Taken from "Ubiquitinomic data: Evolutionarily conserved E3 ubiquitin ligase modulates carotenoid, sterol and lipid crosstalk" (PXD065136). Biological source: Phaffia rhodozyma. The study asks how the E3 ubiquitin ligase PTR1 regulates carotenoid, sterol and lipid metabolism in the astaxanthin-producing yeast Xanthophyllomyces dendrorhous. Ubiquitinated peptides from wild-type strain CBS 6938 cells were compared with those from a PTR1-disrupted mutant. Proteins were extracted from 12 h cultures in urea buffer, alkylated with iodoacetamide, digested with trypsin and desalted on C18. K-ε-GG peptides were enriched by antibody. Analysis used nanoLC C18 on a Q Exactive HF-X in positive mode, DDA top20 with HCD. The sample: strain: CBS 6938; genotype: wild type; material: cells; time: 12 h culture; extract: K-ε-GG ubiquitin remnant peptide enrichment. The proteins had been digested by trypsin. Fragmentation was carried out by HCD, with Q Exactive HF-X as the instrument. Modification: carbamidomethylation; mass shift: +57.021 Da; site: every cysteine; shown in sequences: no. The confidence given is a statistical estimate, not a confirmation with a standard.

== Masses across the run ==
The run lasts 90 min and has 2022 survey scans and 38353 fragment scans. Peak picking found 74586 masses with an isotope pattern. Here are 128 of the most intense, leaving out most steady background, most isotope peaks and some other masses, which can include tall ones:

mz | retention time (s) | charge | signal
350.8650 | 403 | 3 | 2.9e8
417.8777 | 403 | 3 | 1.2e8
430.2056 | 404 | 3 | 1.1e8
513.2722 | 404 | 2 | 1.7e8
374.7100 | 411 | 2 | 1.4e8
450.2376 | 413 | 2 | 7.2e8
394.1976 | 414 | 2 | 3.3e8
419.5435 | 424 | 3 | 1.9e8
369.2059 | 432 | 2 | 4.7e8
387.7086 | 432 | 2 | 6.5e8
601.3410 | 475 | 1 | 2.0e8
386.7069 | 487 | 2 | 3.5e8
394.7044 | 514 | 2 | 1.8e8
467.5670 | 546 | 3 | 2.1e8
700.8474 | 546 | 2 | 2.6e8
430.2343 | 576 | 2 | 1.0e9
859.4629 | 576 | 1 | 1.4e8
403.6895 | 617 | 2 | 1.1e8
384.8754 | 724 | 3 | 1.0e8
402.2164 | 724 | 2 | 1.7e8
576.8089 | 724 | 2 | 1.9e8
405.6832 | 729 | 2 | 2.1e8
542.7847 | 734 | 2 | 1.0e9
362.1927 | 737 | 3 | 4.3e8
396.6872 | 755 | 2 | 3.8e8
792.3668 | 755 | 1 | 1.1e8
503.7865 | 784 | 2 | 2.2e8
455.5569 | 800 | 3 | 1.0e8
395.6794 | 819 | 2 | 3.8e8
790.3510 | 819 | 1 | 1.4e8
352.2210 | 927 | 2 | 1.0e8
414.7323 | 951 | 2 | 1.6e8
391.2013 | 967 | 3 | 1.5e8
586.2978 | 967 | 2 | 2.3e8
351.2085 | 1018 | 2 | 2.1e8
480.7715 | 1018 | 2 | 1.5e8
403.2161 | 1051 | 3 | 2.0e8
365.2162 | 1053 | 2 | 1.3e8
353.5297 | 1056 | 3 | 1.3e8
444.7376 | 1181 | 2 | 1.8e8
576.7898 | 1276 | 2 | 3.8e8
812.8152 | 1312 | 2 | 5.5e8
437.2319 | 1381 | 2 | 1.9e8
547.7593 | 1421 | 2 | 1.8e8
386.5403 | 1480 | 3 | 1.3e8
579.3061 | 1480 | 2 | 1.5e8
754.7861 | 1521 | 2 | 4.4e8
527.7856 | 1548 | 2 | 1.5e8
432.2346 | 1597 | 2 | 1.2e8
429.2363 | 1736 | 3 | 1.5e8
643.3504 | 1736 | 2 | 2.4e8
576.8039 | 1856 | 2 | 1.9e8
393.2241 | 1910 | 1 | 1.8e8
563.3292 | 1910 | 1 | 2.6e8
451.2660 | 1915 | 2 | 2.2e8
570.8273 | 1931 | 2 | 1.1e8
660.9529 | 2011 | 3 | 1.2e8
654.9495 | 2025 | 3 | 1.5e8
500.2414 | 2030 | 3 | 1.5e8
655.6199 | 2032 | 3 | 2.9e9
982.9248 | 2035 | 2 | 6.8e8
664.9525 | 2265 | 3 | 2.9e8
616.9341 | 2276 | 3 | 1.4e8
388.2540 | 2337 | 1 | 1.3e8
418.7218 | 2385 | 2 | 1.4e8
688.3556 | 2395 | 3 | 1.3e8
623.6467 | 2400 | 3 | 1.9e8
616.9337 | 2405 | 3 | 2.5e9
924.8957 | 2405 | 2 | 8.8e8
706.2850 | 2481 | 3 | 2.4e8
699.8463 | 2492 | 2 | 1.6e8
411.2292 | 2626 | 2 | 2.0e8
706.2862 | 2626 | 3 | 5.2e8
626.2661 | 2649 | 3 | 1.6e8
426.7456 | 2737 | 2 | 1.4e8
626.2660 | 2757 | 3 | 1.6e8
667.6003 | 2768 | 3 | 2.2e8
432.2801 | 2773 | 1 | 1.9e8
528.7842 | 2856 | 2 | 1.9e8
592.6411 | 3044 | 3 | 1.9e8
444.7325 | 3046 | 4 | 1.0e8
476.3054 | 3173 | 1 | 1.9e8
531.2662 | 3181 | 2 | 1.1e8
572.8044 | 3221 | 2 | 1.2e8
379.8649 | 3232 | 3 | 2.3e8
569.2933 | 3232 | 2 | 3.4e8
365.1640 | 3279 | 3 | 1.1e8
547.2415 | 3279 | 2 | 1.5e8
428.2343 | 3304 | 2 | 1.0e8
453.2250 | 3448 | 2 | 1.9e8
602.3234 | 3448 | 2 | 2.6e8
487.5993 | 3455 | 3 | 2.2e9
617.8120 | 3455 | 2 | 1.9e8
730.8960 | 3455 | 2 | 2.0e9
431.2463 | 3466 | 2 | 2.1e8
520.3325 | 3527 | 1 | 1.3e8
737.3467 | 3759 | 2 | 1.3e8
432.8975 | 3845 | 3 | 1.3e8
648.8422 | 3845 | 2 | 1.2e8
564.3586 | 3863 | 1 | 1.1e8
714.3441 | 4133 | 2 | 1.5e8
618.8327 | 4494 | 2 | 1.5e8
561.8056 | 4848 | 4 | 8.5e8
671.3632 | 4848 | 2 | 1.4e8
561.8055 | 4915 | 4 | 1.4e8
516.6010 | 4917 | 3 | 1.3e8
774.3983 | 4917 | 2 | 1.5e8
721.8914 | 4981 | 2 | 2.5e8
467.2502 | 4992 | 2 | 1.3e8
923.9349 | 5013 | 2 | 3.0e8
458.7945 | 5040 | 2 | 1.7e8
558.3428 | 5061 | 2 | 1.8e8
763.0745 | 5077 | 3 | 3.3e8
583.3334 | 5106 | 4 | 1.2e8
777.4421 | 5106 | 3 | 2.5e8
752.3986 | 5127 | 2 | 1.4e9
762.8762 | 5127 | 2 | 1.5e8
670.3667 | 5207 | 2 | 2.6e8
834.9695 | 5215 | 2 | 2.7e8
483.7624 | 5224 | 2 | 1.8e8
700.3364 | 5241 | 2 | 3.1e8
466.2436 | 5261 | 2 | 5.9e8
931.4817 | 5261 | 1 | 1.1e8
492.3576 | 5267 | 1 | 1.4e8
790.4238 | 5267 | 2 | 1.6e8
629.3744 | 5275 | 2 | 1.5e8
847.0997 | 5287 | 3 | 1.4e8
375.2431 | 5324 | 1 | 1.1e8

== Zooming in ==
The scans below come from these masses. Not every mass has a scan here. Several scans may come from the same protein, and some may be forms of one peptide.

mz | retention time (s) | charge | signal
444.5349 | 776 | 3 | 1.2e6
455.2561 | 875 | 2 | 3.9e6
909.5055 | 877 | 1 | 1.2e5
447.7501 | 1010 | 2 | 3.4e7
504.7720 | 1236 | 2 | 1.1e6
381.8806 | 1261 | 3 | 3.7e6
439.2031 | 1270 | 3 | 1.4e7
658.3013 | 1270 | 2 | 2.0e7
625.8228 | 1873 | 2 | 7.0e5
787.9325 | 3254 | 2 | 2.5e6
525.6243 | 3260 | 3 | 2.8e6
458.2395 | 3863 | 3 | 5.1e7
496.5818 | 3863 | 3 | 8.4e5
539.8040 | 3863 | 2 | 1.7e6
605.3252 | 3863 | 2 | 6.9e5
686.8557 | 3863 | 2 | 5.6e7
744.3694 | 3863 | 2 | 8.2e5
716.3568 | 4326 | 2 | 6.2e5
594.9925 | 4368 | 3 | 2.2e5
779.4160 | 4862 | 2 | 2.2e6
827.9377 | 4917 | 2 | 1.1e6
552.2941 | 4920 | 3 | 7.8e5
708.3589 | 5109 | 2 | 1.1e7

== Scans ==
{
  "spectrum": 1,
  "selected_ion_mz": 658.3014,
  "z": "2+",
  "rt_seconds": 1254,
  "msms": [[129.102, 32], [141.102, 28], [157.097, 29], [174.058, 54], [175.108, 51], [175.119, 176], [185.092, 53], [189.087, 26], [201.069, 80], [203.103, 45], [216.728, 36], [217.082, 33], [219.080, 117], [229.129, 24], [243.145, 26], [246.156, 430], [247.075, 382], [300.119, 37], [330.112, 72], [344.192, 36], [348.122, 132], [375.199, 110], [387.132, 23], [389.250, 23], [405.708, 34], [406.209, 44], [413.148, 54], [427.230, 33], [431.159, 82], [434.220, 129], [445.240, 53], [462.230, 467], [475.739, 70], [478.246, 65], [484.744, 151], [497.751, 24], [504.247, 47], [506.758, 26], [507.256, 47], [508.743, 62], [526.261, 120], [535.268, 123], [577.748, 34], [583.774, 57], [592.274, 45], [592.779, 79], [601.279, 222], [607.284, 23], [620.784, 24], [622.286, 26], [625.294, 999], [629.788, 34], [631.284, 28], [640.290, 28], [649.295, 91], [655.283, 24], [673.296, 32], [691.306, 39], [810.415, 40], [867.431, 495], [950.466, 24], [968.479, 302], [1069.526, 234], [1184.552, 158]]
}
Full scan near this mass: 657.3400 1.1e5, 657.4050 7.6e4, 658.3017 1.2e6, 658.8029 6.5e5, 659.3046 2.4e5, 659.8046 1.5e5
Assigned peaks: internal TT-CO at 175.108, y_1 at 175.119, internal TT-H2O at 185.092, internal DT-CO at 189.087, internal TT at 203.103, internal DT at 217.082, a_2 at 219.080, y_2-NH3 at 229.129, y_2 at 246.156, b_2 at 247.075, b_3-H2O at 330.112, internal TK(+114.04) at 344.192, b_3 at 348.122, y_3 at 375.199, internal K(+114.04)Y at 406.209, internal TTK(+114.04)-H2O at 427.230, b_4-H2O at 431.159, y_6²⁺ at 434.220, internal TTK(+114.04) at 445.240, y_4 at 462.230, y_7-H2O²⁺ at 475.739, y_7²⁺ at 484.744, internal TK(+114.04)Y at 507.256, y_8-H2O²⁺ at 526.261, y_8²⁺ at 535.268, y_9-H2O²⁺ at 583.774, y_9²⁺ at 592.779, y_5-H2O at 607.284, internal K(+114.04)YSE at 622.286, y_5 at 625.294, parent-H2O²⁺ at 649.295, b_5-H2O at 673.296, b_5 at 691.306, y_6 at 867.431, y_7-H2O at 950.466, y_7 at 968.479, y_8 at 1069.526, y_9 at 1184.552
Best match: MDTTK(+114.04)YSEAR (0.99)
From: Translation elongation factor 1a (A0A0F7SHI4, Phaffia rhodozyma)

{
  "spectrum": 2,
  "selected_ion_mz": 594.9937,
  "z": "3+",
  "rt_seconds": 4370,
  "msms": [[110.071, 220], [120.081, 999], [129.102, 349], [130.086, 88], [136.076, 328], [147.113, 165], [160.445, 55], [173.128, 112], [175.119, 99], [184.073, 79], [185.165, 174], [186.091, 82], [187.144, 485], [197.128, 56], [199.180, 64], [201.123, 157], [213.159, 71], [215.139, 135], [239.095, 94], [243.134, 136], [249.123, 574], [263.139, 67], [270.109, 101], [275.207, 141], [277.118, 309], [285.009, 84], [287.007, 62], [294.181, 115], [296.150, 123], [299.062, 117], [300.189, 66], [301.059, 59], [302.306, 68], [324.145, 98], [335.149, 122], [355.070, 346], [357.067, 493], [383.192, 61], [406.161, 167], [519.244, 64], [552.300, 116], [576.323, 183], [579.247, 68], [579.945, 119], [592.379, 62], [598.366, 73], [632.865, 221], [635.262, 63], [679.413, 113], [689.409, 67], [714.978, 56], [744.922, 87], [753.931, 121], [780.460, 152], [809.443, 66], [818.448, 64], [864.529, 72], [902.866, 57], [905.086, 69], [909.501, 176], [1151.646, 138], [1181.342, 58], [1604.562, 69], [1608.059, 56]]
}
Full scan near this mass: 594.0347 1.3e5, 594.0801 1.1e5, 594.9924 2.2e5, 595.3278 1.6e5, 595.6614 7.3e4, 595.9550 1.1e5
Assigned peaks: imm(F) at 120.081, y_1-H2O at 129.102, y_1-NH3 at 130.086, y_1 at 147.113, internal EI-CO at 215.139, internal EI at 243.134, a_2 at 249.123, y_2 at 275.207, b_2 at 277.118, b_3 at 406.161, b_4 at 519.244, y_9²⁺ at 576.323, y_5 at 592.379, y_10²⁺ at 632.865, y_6 at 679.413, y_11²⁺ at 689.409, y_12-H2O²⁺ at 744.922, y_12²⁺ at 753.931, y_7 at 780.460, y_13-H2O²⁺ at 809.443, y_13²⁺ at 818.448, y_8 at 909.501, y_9 at 1151.646
Best match: FEEIIK(+114.04)ETSGFIKK (0.99)
From: Translation elongation factor 1a (A0A0F7SHI4, Phaffia rhodozyma)

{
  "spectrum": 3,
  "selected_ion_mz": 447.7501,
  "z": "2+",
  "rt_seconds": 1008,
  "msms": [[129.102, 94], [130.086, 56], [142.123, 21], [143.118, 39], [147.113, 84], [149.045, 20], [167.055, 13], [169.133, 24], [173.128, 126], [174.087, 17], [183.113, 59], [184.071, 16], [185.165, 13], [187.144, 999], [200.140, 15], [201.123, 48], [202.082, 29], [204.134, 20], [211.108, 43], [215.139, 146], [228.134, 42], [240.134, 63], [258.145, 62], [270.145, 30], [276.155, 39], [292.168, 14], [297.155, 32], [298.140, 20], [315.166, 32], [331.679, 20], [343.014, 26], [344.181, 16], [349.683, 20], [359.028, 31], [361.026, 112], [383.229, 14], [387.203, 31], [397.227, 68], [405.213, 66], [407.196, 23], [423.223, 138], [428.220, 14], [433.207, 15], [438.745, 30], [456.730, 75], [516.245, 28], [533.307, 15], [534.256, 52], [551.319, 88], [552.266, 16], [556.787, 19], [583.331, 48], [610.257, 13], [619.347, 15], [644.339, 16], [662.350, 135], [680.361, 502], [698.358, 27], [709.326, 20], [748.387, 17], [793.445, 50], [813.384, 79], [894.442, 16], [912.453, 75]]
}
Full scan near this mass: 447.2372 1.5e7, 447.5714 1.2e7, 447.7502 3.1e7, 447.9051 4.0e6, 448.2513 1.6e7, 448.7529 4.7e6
Assigned peaks: y_1-H2O at 129.102, y_1-NH3 at 130.086, y_1 at 147.113, a_2 at 187.144, b_2 at 215.139, y_2-H2O at 258.145, y_2 at 276.155, y_5-H2O²⁺ at 331.679, b_3 at 344.181, y_6²⁺ at 397.227, y_3-H2O at 405.213, y_3 at 423.223, parent-H2O²⁺ at 438.745, y_4-H2O at 533.307, internal EKFE at 534.256, y_4 at 551.319, b_5 at 619.347, y_5-H2O at 662.350, y_5 at 680.361, b_6 at 748.387, y_6 at 793.445
Best match: TLEKFEK (0.50) or TIEKFEK (0.50)
From: Translation elongation factor 1a (A0A0F7SHI4, Phaffia rhodozyma)

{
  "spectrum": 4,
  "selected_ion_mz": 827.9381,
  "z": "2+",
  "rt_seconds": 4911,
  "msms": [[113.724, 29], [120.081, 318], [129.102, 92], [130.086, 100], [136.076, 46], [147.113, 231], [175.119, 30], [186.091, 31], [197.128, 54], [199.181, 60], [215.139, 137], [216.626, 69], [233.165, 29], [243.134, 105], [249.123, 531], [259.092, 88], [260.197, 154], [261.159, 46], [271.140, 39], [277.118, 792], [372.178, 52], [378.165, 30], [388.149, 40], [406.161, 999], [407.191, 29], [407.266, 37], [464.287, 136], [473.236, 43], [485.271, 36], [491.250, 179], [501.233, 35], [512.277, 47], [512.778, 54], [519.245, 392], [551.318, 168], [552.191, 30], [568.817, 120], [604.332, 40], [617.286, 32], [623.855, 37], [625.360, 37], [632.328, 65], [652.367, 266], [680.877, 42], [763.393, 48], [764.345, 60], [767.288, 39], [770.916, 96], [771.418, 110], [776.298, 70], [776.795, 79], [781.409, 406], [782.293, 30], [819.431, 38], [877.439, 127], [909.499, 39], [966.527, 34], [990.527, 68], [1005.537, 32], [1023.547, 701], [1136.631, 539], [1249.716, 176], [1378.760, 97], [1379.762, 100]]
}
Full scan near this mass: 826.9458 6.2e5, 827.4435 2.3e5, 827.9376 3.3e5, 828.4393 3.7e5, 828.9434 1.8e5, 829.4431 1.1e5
Compared with scan 2, the neutral mass is about 128.10 Da lighter. Shared peaks include scan 2's b_2, b_3, b_4 and y_1. Shifted by that mass: that scan's y_5 to 464.287 (y_4 here), y_6 to 551.318 (y_5 here), y_7 to 652.367 (y_6 here), y_8 to 781.409 (y_7 here), y_9 to 1023.547 (y_8 here).
Assigned peaks: imm(F) at 120.081, y_1-H2O at 129.102, y_1-NH3 at 130.086, y_1 at 147.113, internal EI-CO at 215.139, internal FI-CO at 233.165, internal EI at 243.134, a_2 at 249.123, internal EE at 259.092, y_2 at 260.197, internal FI at 261.159, b_2 at 277.118, internal EEI at 372.178, a_3 at 378.165, b_3-H2O at 388.149, b_3 at 406.161, y_3 at 407.266, y_4 at 464.287, internal K(+114.04)ET at 473.236, internal IK(+114.04)E at 485.271, a_4 at 491.250, b_4-H2O at 501.233, y_8²⁺ at 512.277, y_8²⁺+i at 512.778, b_4 at 519.245, y_5 at 551.318, y_9²⁺ at 568.817, a_5 at 604.332, y_10²⁺ at 625.360, b_5 at 632.328, y_6 at 652.367, y_11-H2O²⁺ at 680.877, y_7-H2O at 763.393, y_7 at 781.409, parent-NH3²⁺ at 819.431, y_8-H2O at 1005.537, y_8 at 1023.547, y_9 at 1136.631, y_10 at 1249.716, y_11 at 1378.760, y_11+i at 1379.762
Best match: FEEIIK(+114.04)ETSGFIK (0.99)
From: Translation elongation factor 1a (A0A0F7SHI4, Phaffia rhodozyma)

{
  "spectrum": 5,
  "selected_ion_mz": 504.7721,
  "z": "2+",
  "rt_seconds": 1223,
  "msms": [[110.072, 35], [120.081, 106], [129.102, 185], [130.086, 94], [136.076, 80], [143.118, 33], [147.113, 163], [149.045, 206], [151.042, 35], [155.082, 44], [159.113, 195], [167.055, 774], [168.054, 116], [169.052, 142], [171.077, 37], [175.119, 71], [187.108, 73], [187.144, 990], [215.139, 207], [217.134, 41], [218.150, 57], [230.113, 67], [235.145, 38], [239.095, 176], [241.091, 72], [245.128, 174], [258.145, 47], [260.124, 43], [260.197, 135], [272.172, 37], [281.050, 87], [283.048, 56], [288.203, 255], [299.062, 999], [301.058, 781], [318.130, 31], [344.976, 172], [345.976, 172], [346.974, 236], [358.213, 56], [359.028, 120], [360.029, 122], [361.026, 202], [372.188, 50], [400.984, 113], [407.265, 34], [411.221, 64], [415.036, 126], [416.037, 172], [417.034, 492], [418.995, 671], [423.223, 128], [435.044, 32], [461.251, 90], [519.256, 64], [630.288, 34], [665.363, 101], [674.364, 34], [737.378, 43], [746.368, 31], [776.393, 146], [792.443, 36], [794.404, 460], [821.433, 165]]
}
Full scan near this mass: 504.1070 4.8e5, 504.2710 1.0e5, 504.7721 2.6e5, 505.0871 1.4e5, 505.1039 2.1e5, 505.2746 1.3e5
Assigned peaks: imm(F) at 120.081, y_1-H2O at 129.102, y_1-NH3 at 130.086, y_1 at 147.113, a_2 at 187.144, b_2 at 215.139, y_2-H2O at 258.145, y_3 at 423.223, internal EK(+114.04)F at 519.256, y_4 at 665.363, y_5-H2O at 776.393, y_5 at 794.404
Best match: TLEK(+114.04)FEK (0.50) or TIEK(+114.04)FEK (0.50)
From: Translation elongation factor 1a (A0A0F7SHI4, Phaffia rhodozyma)

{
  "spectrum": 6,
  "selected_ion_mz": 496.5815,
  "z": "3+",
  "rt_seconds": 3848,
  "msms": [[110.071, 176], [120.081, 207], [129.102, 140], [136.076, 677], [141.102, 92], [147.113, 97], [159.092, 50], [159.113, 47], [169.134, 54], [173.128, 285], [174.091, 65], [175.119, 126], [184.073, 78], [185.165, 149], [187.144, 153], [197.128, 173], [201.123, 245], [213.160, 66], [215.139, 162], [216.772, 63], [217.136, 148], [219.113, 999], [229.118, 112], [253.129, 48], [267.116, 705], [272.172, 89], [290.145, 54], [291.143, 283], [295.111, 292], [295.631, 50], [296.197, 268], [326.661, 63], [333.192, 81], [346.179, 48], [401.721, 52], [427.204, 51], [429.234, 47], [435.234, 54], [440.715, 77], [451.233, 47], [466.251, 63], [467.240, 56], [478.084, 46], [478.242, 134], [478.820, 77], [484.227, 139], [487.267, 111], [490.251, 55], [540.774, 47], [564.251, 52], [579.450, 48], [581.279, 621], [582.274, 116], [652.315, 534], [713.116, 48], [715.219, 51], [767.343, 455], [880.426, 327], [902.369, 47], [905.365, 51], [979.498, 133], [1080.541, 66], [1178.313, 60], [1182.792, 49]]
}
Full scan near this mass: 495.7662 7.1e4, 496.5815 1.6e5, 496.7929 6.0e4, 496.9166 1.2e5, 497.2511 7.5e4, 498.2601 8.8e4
Assigned peaks: imm(H) at 110.071, imm(Y) at 136.076, internal TV-CO at 173.128, internal VI-CO at 185.165, internal IT-CO at 187.144, internal IT-H2O at 197.128, internal TV at 201.123, internal VI at 213.160, internal IT at 215.139, internal ID at 229.118, a_2 at 267.116, y_2 at 290.145, y_5²⁺ at 291.143, b_2 at 295.111, y_6²⁺ at 326.661, internal MIT at 346.179, y_3 at 427.204, internal TVID at 429.234, y_8²⁺ at 440.715, y_4 at 484.227, y_9²⁺ at 490.251, y_10²⁺ at 540.774, y_5-NH3 at 564.251, y_5 at 581.279, y_6 at 652.315, y_7 at 767.343, y_8 at 880.426, y_9 at 979.498, y_10 at 1080.541
Best match: YMITVIDAPGHRD (0.99)
From: Translation elongation factor 1a (A0A0F7SHI4, Phaffia rhodozyma)

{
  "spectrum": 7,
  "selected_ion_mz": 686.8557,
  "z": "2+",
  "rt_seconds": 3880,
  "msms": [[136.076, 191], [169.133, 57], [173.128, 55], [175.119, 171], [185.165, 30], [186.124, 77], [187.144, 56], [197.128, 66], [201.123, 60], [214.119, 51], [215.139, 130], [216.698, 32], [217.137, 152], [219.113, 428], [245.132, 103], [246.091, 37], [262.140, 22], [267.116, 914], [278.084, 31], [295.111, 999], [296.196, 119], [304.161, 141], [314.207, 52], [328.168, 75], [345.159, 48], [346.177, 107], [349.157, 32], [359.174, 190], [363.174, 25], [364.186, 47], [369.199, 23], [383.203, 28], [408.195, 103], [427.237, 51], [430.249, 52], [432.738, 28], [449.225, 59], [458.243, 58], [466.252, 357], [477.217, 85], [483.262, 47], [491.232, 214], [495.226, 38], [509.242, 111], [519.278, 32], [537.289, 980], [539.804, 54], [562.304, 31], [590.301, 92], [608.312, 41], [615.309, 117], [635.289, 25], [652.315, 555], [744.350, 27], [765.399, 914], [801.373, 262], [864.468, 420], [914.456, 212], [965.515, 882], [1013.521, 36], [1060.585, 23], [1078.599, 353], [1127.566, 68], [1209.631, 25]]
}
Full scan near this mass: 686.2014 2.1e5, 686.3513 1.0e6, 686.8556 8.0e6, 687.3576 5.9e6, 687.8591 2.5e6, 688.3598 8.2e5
Relative to scan 6, the neutral mass is about 115.03 Da lighter. Shared peaks include that scan's b_2. Moved by the same mass: scan 6's y_2 to 175.119 (y_1 here), y_4 to 369.199 (y_3 here), y_5 to 466.252 (y_4 here), y_6 to 537.289 (y_5 here), y_7 to 652.315 (y_6 here).
Assigned peaks: imm(Y) at 136.076, internal TV-CO at 173.128, y_1 at 175.119, internal IT-CO at 187.144, internal IT-H2O at 197.128, internal TV at 201.123, internal IT at 215.139, internal MI-CO at 217.137, internal MI at 245.132, a_2 at 267.116, b_2 at 295.111, internal ITV-H2O at 296.196, internal ITV at 314.207, internal MIT-H2O at 328.168, internal MIT at 346.177, y_3 at 369.199, y_7²⁺ at 383.203, b_3 at 408.195, y_8²⁺ at 432.738, y_4-NH3 at 449.225, y_4 at 466.252, y_9²⁺ at 483.262, b_4-H2O at 491.232, b_4 at 509.242, y_5 at 537.289, y_10²⁺ at 539.804, b_5-H2O at 590.301, b_5 at 608.312, y_6-NH3 at 635.289, y_6 at 652.315, y_7 at 765.399, y_8 at 864.468, y_9 at 965.515, y_10-H2O at 1060.585, y_10 at 1078.599, y_11 at 1209.631
Best match: YMITVIDAPGHR (0.99)
From: Translation elongation factor 1a (A0A0F7SHI4, Phaffia rhodozyma)

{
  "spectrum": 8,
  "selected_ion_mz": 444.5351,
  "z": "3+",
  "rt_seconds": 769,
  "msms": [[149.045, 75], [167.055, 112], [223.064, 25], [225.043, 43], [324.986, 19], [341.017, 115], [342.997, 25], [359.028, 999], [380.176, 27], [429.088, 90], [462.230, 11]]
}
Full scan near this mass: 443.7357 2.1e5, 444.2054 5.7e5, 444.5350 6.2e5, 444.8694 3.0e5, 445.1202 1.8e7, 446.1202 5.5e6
Assigned peaks: y_4 at 462.230
Best match: M(+15.99)DTTK(+114.04)YSEAR (0.60)
From: Translation elongation factor 1a (A0A0F7SHI4, Phaffia rhodozyma), if the peptide is right

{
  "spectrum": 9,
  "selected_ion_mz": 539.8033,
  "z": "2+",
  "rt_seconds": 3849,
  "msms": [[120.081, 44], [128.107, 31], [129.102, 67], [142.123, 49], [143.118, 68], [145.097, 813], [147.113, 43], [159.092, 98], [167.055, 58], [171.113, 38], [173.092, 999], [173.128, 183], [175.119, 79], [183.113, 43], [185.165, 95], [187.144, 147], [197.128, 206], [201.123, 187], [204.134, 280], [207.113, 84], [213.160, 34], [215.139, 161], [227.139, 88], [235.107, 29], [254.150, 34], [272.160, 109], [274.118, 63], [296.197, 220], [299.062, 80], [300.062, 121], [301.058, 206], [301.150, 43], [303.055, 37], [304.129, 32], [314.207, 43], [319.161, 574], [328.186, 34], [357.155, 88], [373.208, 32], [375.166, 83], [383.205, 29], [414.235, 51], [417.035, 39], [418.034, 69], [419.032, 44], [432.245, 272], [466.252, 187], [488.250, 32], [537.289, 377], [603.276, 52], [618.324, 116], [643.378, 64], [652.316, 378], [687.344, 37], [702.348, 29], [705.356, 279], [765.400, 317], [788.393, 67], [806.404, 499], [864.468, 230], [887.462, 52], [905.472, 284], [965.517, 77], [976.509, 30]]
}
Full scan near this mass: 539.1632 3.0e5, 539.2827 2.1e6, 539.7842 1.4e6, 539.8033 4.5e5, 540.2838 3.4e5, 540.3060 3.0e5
Relative to scan 7, this peptide measures about 294.10 Da lighter. Shared peaks include that scan's y_1, y_4, y_5, y_6, y_7, y_7²⁺, y_8 and y_9. Moved by the same mass: that scan's b_4 to 215.139 (b_2 here), b_5 to 314.207 (b_3 here).
Assigned peaks: y_1 at 175.119, a_2 at 187.144, b_2-H2O at 197.128, b_2 at 215.139, b_3-H2O at 296.197, b_3 at 314.207, internal VID at 328.186, y_7²⁺ at 383.205, y_4 at 466.252, y_5 at 537.289, y_6 at 652.316, y_7 at 765.400, y_8 at 864.468, y_9 at 965.517
Best match: ITVIDAPGHR (0.99)
From: Translation elongation factor 1a (A0A0F7SHI4, Phaffia rhodozyma)

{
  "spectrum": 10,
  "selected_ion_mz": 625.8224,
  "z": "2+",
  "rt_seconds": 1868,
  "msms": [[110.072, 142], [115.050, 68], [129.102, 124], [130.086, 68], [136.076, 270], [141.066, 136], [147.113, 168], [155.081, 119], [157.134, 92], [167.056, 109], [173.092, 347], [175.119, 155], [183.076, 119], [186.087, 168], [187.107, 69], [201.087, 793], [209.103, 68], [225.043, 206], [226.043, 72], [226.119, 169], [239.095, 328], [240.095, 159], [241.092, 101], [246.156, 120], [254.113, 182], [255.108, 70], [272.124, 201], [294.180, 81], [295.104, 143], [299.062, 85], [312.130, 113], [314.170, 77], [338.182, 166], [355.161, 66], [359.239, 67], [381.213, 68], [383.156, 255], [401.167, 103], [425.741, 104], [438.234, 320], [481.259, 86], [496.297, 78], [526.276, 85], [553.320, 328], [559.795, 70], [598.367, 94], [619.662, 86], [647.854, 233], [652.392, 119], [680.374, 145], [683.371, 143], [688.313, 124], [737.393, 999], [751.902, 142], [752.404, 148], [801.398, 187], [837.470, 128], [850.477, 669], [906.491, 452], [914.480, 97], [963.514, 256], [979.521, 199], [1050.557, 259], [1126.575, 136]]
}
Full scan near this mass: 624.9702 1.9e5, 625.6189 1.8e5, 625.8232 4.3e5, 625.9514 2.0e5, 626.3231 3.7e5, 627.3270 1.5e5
Assigned peaks: y_1-H2O at 129.102, y_1-NH3 at 130.086, y_1 at 147.113, a_2 at 173.092, b_2-H2O at 183.076, b_2 at 201.087, b_3-H2O at 254.113, b_3 at 272.124, y_2 at 294.180, internal AEL at 314.170, y_3 at 381.213, b_4-H2O at 383.156, b_4 at 401.167, y_7²⁺ at 425.741, y_4 at 438.234, y_8-H2O²⁺ at 481.259, y_5 at 680.374, y_6 at 737.393, y_7 at 850.477, y_8 at 979.521, y_9 at 1050.557
Best match: EAAELGK(+114.04)GSFK (0.99)
From: Translation elongation factor 1a (A0A0F7SHI4, Phaffia rhodozyma)

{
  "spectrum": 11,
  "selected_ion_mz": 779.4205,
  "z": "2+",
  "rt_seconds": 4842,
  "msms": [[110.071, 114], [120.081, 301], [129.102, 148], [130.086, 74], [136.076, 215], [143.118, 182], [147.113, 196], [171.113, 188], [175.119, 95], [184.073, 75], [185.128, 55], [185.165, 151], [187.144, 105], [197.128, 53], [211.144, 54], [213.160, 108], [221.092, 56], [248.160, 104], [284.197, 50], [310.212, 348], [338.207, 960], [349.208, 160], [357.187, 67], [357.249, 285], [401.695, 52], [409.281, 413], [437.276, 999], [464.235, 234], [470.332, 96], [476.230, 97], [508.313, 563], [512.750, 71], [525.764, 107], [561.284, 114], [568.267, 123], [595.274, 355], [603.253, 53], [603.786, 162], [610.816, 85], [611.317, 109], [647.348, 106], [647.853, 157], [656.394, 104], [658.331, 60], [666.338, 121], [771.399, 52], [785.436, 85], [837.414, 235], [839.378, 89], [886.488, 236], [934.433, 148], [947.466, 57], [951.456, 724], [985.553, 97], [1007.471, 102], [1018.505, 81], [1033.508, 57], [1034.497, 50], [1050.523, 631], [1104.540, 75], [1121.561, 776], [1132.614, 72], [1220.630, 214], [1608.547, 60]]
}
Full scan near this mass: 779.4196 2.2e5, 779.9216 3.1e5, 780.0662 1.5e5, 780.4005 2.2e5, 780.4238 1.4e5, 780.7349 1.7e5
Assigned peaks: y_1-H2O at 129.102, y_1-NH3 at 130.086, internal VA-CO at 143.118, y_1 at 147.113, internal VA at 171.113, internal IV-CO at 185.165, a_2 at 197.128, internal IV at 213.160, y_2 at 248.160, internal IVA at 284.197, a_3 at 310.212, b_3 at 338.207, y_3 at 349.208, internal NK(+114.04) at 357.187, a_4 at 409.281, b_4 at 437.276, y_4 at 464.235, y_7²⁺ at 476.230, b_5 at 508.313, y_8²⁺ at 525.764, y_9²⁺ at 561.284, y_5 at 595.274, internal NK(+114.04)MD at 603.253, y_10²⁺ at 610.816, y_10²⁺+i at 611.317, y_6 at 837.414, y_7-NH3 at 934.433, y_7 at 951.456, y_8 at 1050.523, y_9-NH3 at 1104.540, y_9 at 1121.561, y_10 at 1220.630
Best match: (-17.03)-QLIVAVNK(+114.04)MDTTK (0.99)
From: Translation elongation factor 1a (A0A0F7SHI4, Phaffia rhodozyma)
Probably co-isolated: YGANPHQAPAQAFVTEGELPIK (3+), giving b_2 at 221.092, y_3 at 357.249, y_4 at 470.332, y_6 at 656.394, y_7 at 785.436, b_8 at 839.378, y_8 at 886.488, y_9 at 985.553, b_10 at 1007.471

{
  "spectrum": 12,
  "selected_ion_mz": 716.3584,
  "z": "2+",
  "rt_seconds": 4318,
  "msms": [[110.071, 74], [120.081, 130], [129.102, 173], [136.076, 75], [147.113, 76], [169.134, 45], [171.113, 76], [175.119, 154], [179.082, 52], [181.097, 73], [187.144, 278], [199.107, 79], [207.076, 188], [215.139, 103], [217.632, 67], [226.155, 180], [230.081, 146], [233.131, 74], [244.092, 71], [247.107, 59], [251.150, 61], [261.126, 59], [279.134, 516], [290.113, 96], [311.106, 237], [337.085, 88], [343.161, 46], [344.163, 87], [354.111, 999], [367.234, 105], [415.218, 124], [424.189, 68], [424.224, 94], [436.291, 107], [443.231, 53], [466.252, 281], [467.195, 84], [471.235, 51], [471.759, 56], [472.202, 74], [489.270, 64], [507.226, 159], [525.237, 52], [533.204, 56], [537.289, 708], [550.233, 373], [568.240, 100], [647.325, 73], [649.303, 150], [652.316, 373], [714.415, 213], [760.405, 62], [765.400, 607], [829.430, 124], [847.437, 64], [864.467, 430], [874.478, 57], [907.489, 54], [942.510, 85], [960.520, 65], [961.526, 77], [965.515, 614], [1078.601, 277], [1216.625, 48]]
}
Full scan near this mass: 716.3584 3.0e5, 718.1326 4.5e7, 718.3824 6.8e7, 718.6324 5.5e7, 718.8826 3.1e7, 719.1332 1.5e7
Relative to scan 7, the neutral mass is about 59.01 Da heavier. Recurring here: that scan's y_1, y_4, y_5, y_6, y_7, y_8, y_9 and y_10. Shifted by that mass: scan 7's b_2 to 354.111, b_3 to 467.195, b_4 to 568.240.
Assigned peaks: imm(H) at 110.071, imm(Y) at 136.076, y_1 at 175.119, a_1 at 179.082, internal IT-CO at 187.144, b_1 at 207.076, internal IT at 215.139, internal M(+15.99)I-CO at 233.131, internal M(+15.99)I at 261.126, b_2-CH4SO at 290.113, b_2 at 354.111, y_8-NH3²⁺ at 424.224, y_4 at 466.252, b_3 at 467.195, y_5 at 537.289, b_4-H2O at 550.233, b_4 at 568.240, b_5-H2O at 649.303, y_6 at 652.316, y_7 at 765.400, y_8-NH3 at 847.437, y_8 at 864.467, y_9 at 965.515, y_10 at 1078.601
Best match: (+43.01)-YM(+15.99)ITVIDAPGHR (0.90)
From: Translation elongation factor 1a (A0A0F7SHI4, Phaffia rhodozyma)

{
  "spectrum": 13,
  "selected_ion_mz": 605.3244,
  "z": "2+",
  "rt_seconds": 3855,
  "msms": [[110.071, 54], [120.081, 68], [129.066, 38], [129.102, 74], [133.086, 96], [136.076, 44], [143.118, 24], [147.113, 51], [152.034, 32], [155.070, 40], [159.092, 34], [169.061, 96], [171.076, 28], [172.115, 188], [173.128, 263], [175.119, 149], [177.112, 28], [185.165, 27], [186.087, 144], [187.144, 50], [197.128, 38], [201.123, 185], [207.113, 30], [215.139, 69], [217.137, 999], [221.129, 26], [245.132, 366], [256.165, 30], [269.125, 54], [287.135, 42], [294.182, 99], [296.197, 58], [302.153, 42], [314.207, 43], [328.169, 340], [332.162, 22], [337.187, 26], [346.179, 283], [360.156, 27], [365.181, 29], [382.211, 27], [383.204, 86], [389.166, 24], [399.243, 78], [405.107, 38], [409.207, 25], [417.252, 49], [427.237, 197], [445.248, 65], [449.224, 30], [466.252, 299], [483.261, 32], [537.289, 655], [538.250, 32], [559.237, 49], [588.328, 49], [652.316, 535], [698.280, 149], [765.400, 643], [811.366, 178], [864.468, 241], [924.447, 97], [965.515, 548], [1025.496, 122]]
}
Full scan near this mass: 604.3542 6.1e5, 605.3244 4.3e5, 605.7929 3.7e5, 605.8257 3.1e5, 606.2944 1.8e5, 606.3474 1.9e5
Compared with scan 9, this peptide measures about 131.04 Da heavier. Recurring here: scan 9's y_1, y_4, y_5, y_6, y_7, y_7²⁺, y_8 and y_9. Moved by the same mass: that scan's b_2 to 346.179 (b_3 here), b_3 to 445.248 (b_4 here).
Assigned peaks: imm(H) at 110.071, internal TV-CO at 173.128, y_1 at 175.119, internal IT-CO at 187.144, internal IT-H2O at 197.128, internal TV at 201.123, internal IT at 215.139, a_2 at 217.137, b_2 at 245.132, internal ITV-H2O at 296.197, internal ITV at 314.207, b_3-H2O at 328.169, b_3 at 346.179, y_7²⁺ at 383.204, a_4 at 417.252, b_4-H2O at 427.237, b_4 at 445.248, y_4-NH3 at 449.224, y_4 at 466.252, y_9²⁺ at 483.261, y_5 at 537.289, y_6 at 652.316, y_7 at 765.400, y_8 at 864.468, y_9 at 965.515
Best match: MITVIDAPGHR (0.99)
From: Translation elongation factor 1a (A0A0F7SHI4, Phaffia rhodozyma)

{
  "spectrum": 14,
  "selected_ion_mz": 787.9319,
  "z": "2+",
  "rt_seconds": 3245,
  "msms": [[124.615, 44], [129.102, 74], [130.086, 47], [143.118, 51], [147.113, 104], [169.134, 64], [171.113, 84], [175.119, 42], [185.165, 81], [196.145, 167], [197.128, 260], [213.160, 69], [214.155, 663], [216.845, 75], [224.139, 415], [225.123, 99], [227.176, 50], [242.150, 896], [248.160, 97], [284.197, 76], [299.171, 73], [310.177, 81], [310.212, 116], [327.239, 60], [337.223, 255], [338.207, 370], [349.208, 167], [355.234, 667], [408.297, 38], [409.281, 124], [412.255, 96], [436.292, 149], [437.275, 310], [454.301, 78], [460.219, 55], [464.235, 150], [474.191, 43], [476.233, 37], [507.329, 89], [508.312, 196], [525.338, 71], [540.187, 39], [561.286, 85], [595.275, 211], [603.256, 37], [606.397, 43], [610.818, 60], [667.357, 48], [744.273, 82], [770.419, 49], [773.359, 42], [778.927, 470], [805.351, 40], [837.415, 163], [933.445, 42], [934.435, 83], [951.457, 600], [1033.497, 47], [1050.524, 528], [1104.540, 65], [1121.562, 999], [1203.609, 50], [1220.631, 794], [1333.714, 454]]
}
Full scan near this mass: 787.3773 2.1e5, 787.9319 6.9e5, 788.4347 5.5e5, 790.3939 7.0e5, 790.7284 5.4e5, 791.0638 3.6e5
Against scan 11, the neutral mass is about 17.02 Da heavier. Recurring here: that scan's y_6, y_7, y_7²⁺, y_8, y_9, y_9²⁺, y_10 and y_10²⁺. Moved by the same mass: scan 11's b_3 to 355.234, b_4 to 454.301, b_5 to 525.338.
Assigned peaks: y_1-H2O at 129.102, y_1-NH3 at 130.086, internal VA-CO at 143.118, y_1 at 147.113, internal VA at 171.113, internal IV-CO at 185.165, internal IV at 213.160, a_2 at 214.155, b_2-H2O at 224.139, b_2-NH3 at 225.123, internal LI at 227.176, b_2 at 242.150, y_2 at 248.160, internal IVA at 284.197, a_3 at 327.239, b_3-H2O at 337.223, b_3-NH3 at 338.207, y_3 at 349.208, b_3 at 355.234, b_4-H2O at 436.292, b_4-NH3 at 437.275, b_4 at 454.301, y_4 at 464.235, y_7²⁺ at 476.233, b_5-H2O at 507.329, b_5-NH3 at 508.312, b_5 at 525.338, y_9²⁺ at 561.286, y_5 at 595.275, internal NK(+114.04)MD at 603.256, b_6-H2O at 606.397, y_10²⁺ at 610.818, y_11²⁺ at 667.357, parent-H2O²⁺ at 778.927, y_6 at 837.415, y_7-H2O at 933.445, y_7-NH3 at 934.435, y_7 at 951.457, y_8-NH3 at 1033.497, y_8 at 1050.524, y_9-NH3 at 1104.540, y_9 at 1121.562, y_10-NH3 at 1203.609, y_10 at 1220.631, y_11 at 1333.714
Best match: QLIVAVNK(+114.04)MDTTK (0.99)
From: Translation elongation factor 1a (A0A0F7SHI4, Phaffia rhodozyma)

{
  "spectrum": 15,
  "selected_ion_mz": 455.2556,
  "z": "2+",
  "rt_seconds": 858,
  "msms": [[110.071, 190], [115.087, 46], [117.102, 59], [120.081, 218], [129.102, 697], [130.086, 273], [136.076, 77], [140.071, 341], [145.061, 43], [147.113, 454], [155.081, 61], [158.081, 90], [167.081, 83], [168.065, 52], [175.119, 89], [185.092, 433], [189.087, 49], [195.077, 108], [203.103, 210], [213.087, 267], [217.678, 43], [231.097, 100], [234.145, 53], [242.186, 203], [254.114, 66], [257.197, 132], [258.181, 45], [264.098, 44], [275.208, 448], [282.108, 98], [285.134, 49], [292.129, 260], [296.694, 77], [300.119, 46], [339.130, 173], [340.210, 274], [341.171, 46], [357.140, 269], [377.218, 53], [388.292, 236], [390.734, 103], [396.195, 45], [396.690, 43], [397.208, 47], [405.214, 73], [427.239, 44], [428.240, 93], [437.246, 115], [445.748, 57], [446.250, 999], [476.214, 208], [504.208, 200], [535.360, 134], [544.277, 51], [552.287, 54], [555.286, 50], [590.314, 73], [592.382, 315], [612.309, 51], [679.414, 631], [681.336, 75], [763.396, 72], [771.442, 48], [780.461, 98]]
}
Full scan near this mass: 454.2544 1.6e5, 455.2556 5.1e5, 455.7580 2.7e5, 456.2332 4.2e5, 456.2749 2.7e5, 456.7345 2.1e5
Against scan 2, the neutral mass is about 873.46 Da lighter. The peaks in common include that scan's y_1, y_2, y_5, y_6 and y_7.
Assigned peaks: imm(F) at 120.081, y_1-H2O at 129.102, y_1-NH3 at 130.086, internal SG at 145.061, y_1 at 147.113, internal TS at 189.087, a_2 at 203.103, b_2-H2O at 213.087, b_2 at 231.097, internal IK at 242.186, y_2-H2O at 257.197, y_2-NH3 at 258.181, y_2 at 275.208, internal SGF at 292.129, y_5²⁺ at 296.694, b_3-H2O at 300.119, y_6²⁺ at 340.210, b_4-H2O at 357.140, y_3 at 388.292, y_7²⁺ at 390.734, internal SGFI at 405.214, parent-H2O²⁺ at 446.250, b_5-H2O at 504.208, y_4 at 535.360, y_5 at 592.382, y_6 at 679.414, b_7 at 763.396, y_7 at 780.461
Best match: ETSGFIKK (0.99)
From: Translation elongation factor 1a (A0A0F7SHI4, Phaffia rhodozyma)

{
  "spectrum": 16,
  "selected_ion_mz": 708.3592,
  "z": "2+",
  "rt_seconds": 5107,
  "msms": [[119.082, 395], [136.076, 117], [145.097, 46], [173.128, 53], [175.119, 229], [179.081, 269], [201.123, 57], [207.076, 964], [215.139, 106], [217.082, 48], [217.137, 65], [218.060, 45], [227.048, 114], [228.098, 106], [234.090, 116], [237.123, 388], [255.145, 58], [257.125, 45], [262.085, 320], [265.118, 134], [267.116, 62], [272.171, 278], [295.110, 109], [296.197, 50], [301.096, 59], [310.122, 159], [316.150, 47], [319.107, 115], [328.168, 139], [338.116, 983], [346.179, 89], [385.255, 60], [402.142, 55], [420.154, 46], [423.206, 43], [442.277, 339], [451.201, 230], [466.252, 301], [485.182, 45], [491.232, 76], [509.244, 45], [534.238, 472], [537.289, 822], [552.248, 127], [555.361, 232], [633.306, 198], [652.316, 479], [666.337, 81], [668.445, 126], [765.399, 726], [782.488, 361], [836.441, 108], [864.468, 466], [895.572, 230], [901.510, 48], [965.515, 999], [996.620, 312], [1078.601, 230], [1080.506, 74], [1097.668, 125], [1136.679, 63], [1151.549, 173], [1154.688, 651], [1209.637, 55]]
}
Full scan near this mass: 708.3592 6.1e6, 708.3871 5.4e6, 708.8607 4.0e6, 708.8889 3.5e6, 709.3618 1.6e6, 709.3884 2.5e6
Relative to scan 12, this peptide measures about 16.00 Da lighter. Recurring here: scan 12's y_1, y_4, y_5, y_6, y_7, y_8, y_9 and y_10. Shifted by that mass: scan 12's b_2 to 338.116, b_3 to 451.201, b_4 to 552.248.
Assigned peaks: imm(Y) at 136.076, internal TV-CO at 173.128, y_1 at 175.119, a_1 at 179.081, internal TV at 201.123, b_1 at 207.076, internal IT at 215.139, a_2 at 310.122, internal MIT-H2O at 328.168, b_2 at 338.116, internal MIT at 346.179, a_3 at 423.206, b_3 at 451.201, y_4 at 466.252, b_4-H2O at 534.238, y_5 at 537.289, b_4 at 552.248, b_5-H2O at 633.306, y_6 at 652.316, y_7 at 765.399, y_8 at 864.468, y_9 at 965.515, y_10 at 1078.601, y_11 at 1209.637
Best match: (+43.01)-YMITVIDAPGHR (0.90)
From: Translation elongation factor 1a (A0A0F7SHI4, Phaffia rhodozyma)

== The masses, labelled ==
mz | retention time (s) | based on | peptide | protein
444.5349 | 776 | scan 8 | M(+15.99)DTTK(+114.04)YSEAR (uncertain) | Translation elongation factor 1a (A0A0F7SHI4), if the peptide is right
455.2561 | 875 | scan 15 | ETSGFIKK | Translation elongation factor 1a (A0A0F7SHI4)
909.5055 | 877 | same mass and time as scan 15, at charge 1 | ETSGFIKK | Translation elongation factor 1a (A0A0F7SHI4)
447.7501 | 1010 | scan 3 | TLEKFEK (I or L uncertain) | Translation elongation factor 1a (A0A0F7SHI4)
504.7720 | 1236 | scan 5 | TLEK(+114.04)FEK (I or L uncertain) | Translation elongation factor 1a (A0A0F7SHI4)
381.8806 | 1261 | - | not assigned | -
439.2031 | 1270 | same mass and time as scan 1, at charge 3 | MDTTK(+114.04)YSEAR | Translation elongation factor 1a (A0A0F7SHI4)
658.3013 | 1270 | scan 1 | MDTTK(+114.04)YSEAR | Translation elongation factor 1a (A0A0F7SHI4)
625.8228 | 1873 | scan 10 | EAAELGK(+114.04)GSFK | Translation elongation factor 1a (A0A0F7SHI4)
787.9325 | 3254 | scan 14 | QLIVAVNK(+114.04)MDTTK | Translation elongation factor 1a (A0A0F7SHI4)
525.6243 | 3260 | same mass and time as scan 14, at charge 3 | QLIVAVNK(+114.04)MDTTK | Translation elongation factor 1a (A0A0F7SHI4)
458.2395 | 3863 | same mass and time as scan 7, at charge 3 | YMITVIDAPGHR | Translation elongation factor 1a (A0A0F7SHI4)
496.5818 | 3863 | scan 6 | YMITVIDAPGHRD | Translation elongation factor 1a (A0A0F7SHI4)
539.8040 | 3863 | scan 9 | ITVIDAPGHR | Translation elongation factor 1a (A0A0F7SHI4)
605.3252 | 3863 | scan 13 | MITVIDAPGHR | Translation elongation factor 1a (A0A0F7SHI4)
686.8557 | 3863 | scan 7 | YMITVIDAPGHR | Translation elongation factor 1a (A0A0F7SHI4)
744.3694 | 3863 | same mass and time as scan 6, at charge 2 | YMITVIDAPGHRD | Translation elongation factor 1a (A0A0F7SHI4)
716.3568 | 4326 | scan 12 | (+43.01)-YM(+15.99)ITVIDAPGHR | Translation elongation factor 1a (A0A0F7SHI4)
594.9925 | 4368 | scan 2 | FEEIIK(+114.04)ETSGFIKK | Translation elongation factor 1a (A0A0F7SHI4)
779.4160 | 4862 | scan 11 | (-17.03)-QLIVAVNK(+114.04)MDTTK | Translation elongation factor 1a (A0A0F7SHI4)
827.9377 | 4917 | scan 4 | FEEIIK(+114.04)ETSGFIK | Translation elongation factor 1a (A0A0F7SHI4)
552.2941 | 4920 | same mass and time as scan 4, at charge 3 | FEEIIK(+114.04)ETSGFIK | Translation elongation factor 1a (A0A0F7SHI4)
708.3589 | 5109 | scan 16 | (+43.01)-YMITVIDAPGHR | Translation elongation factor 1a (A0A0F7SHI4)

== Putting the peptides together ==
- Scans 1, 2, 3, 4, 5, 6, 7, 9, 10, 11, 12, 13, 14, 15 and 16: 11 peptides of Translation elongation factor 1a (A0A0F7SHI4, Phaffia rhodozyma). These scans cover residues 95-112, 142-154 and 204-235 of its 517 residues. Scan 8 may belong here too.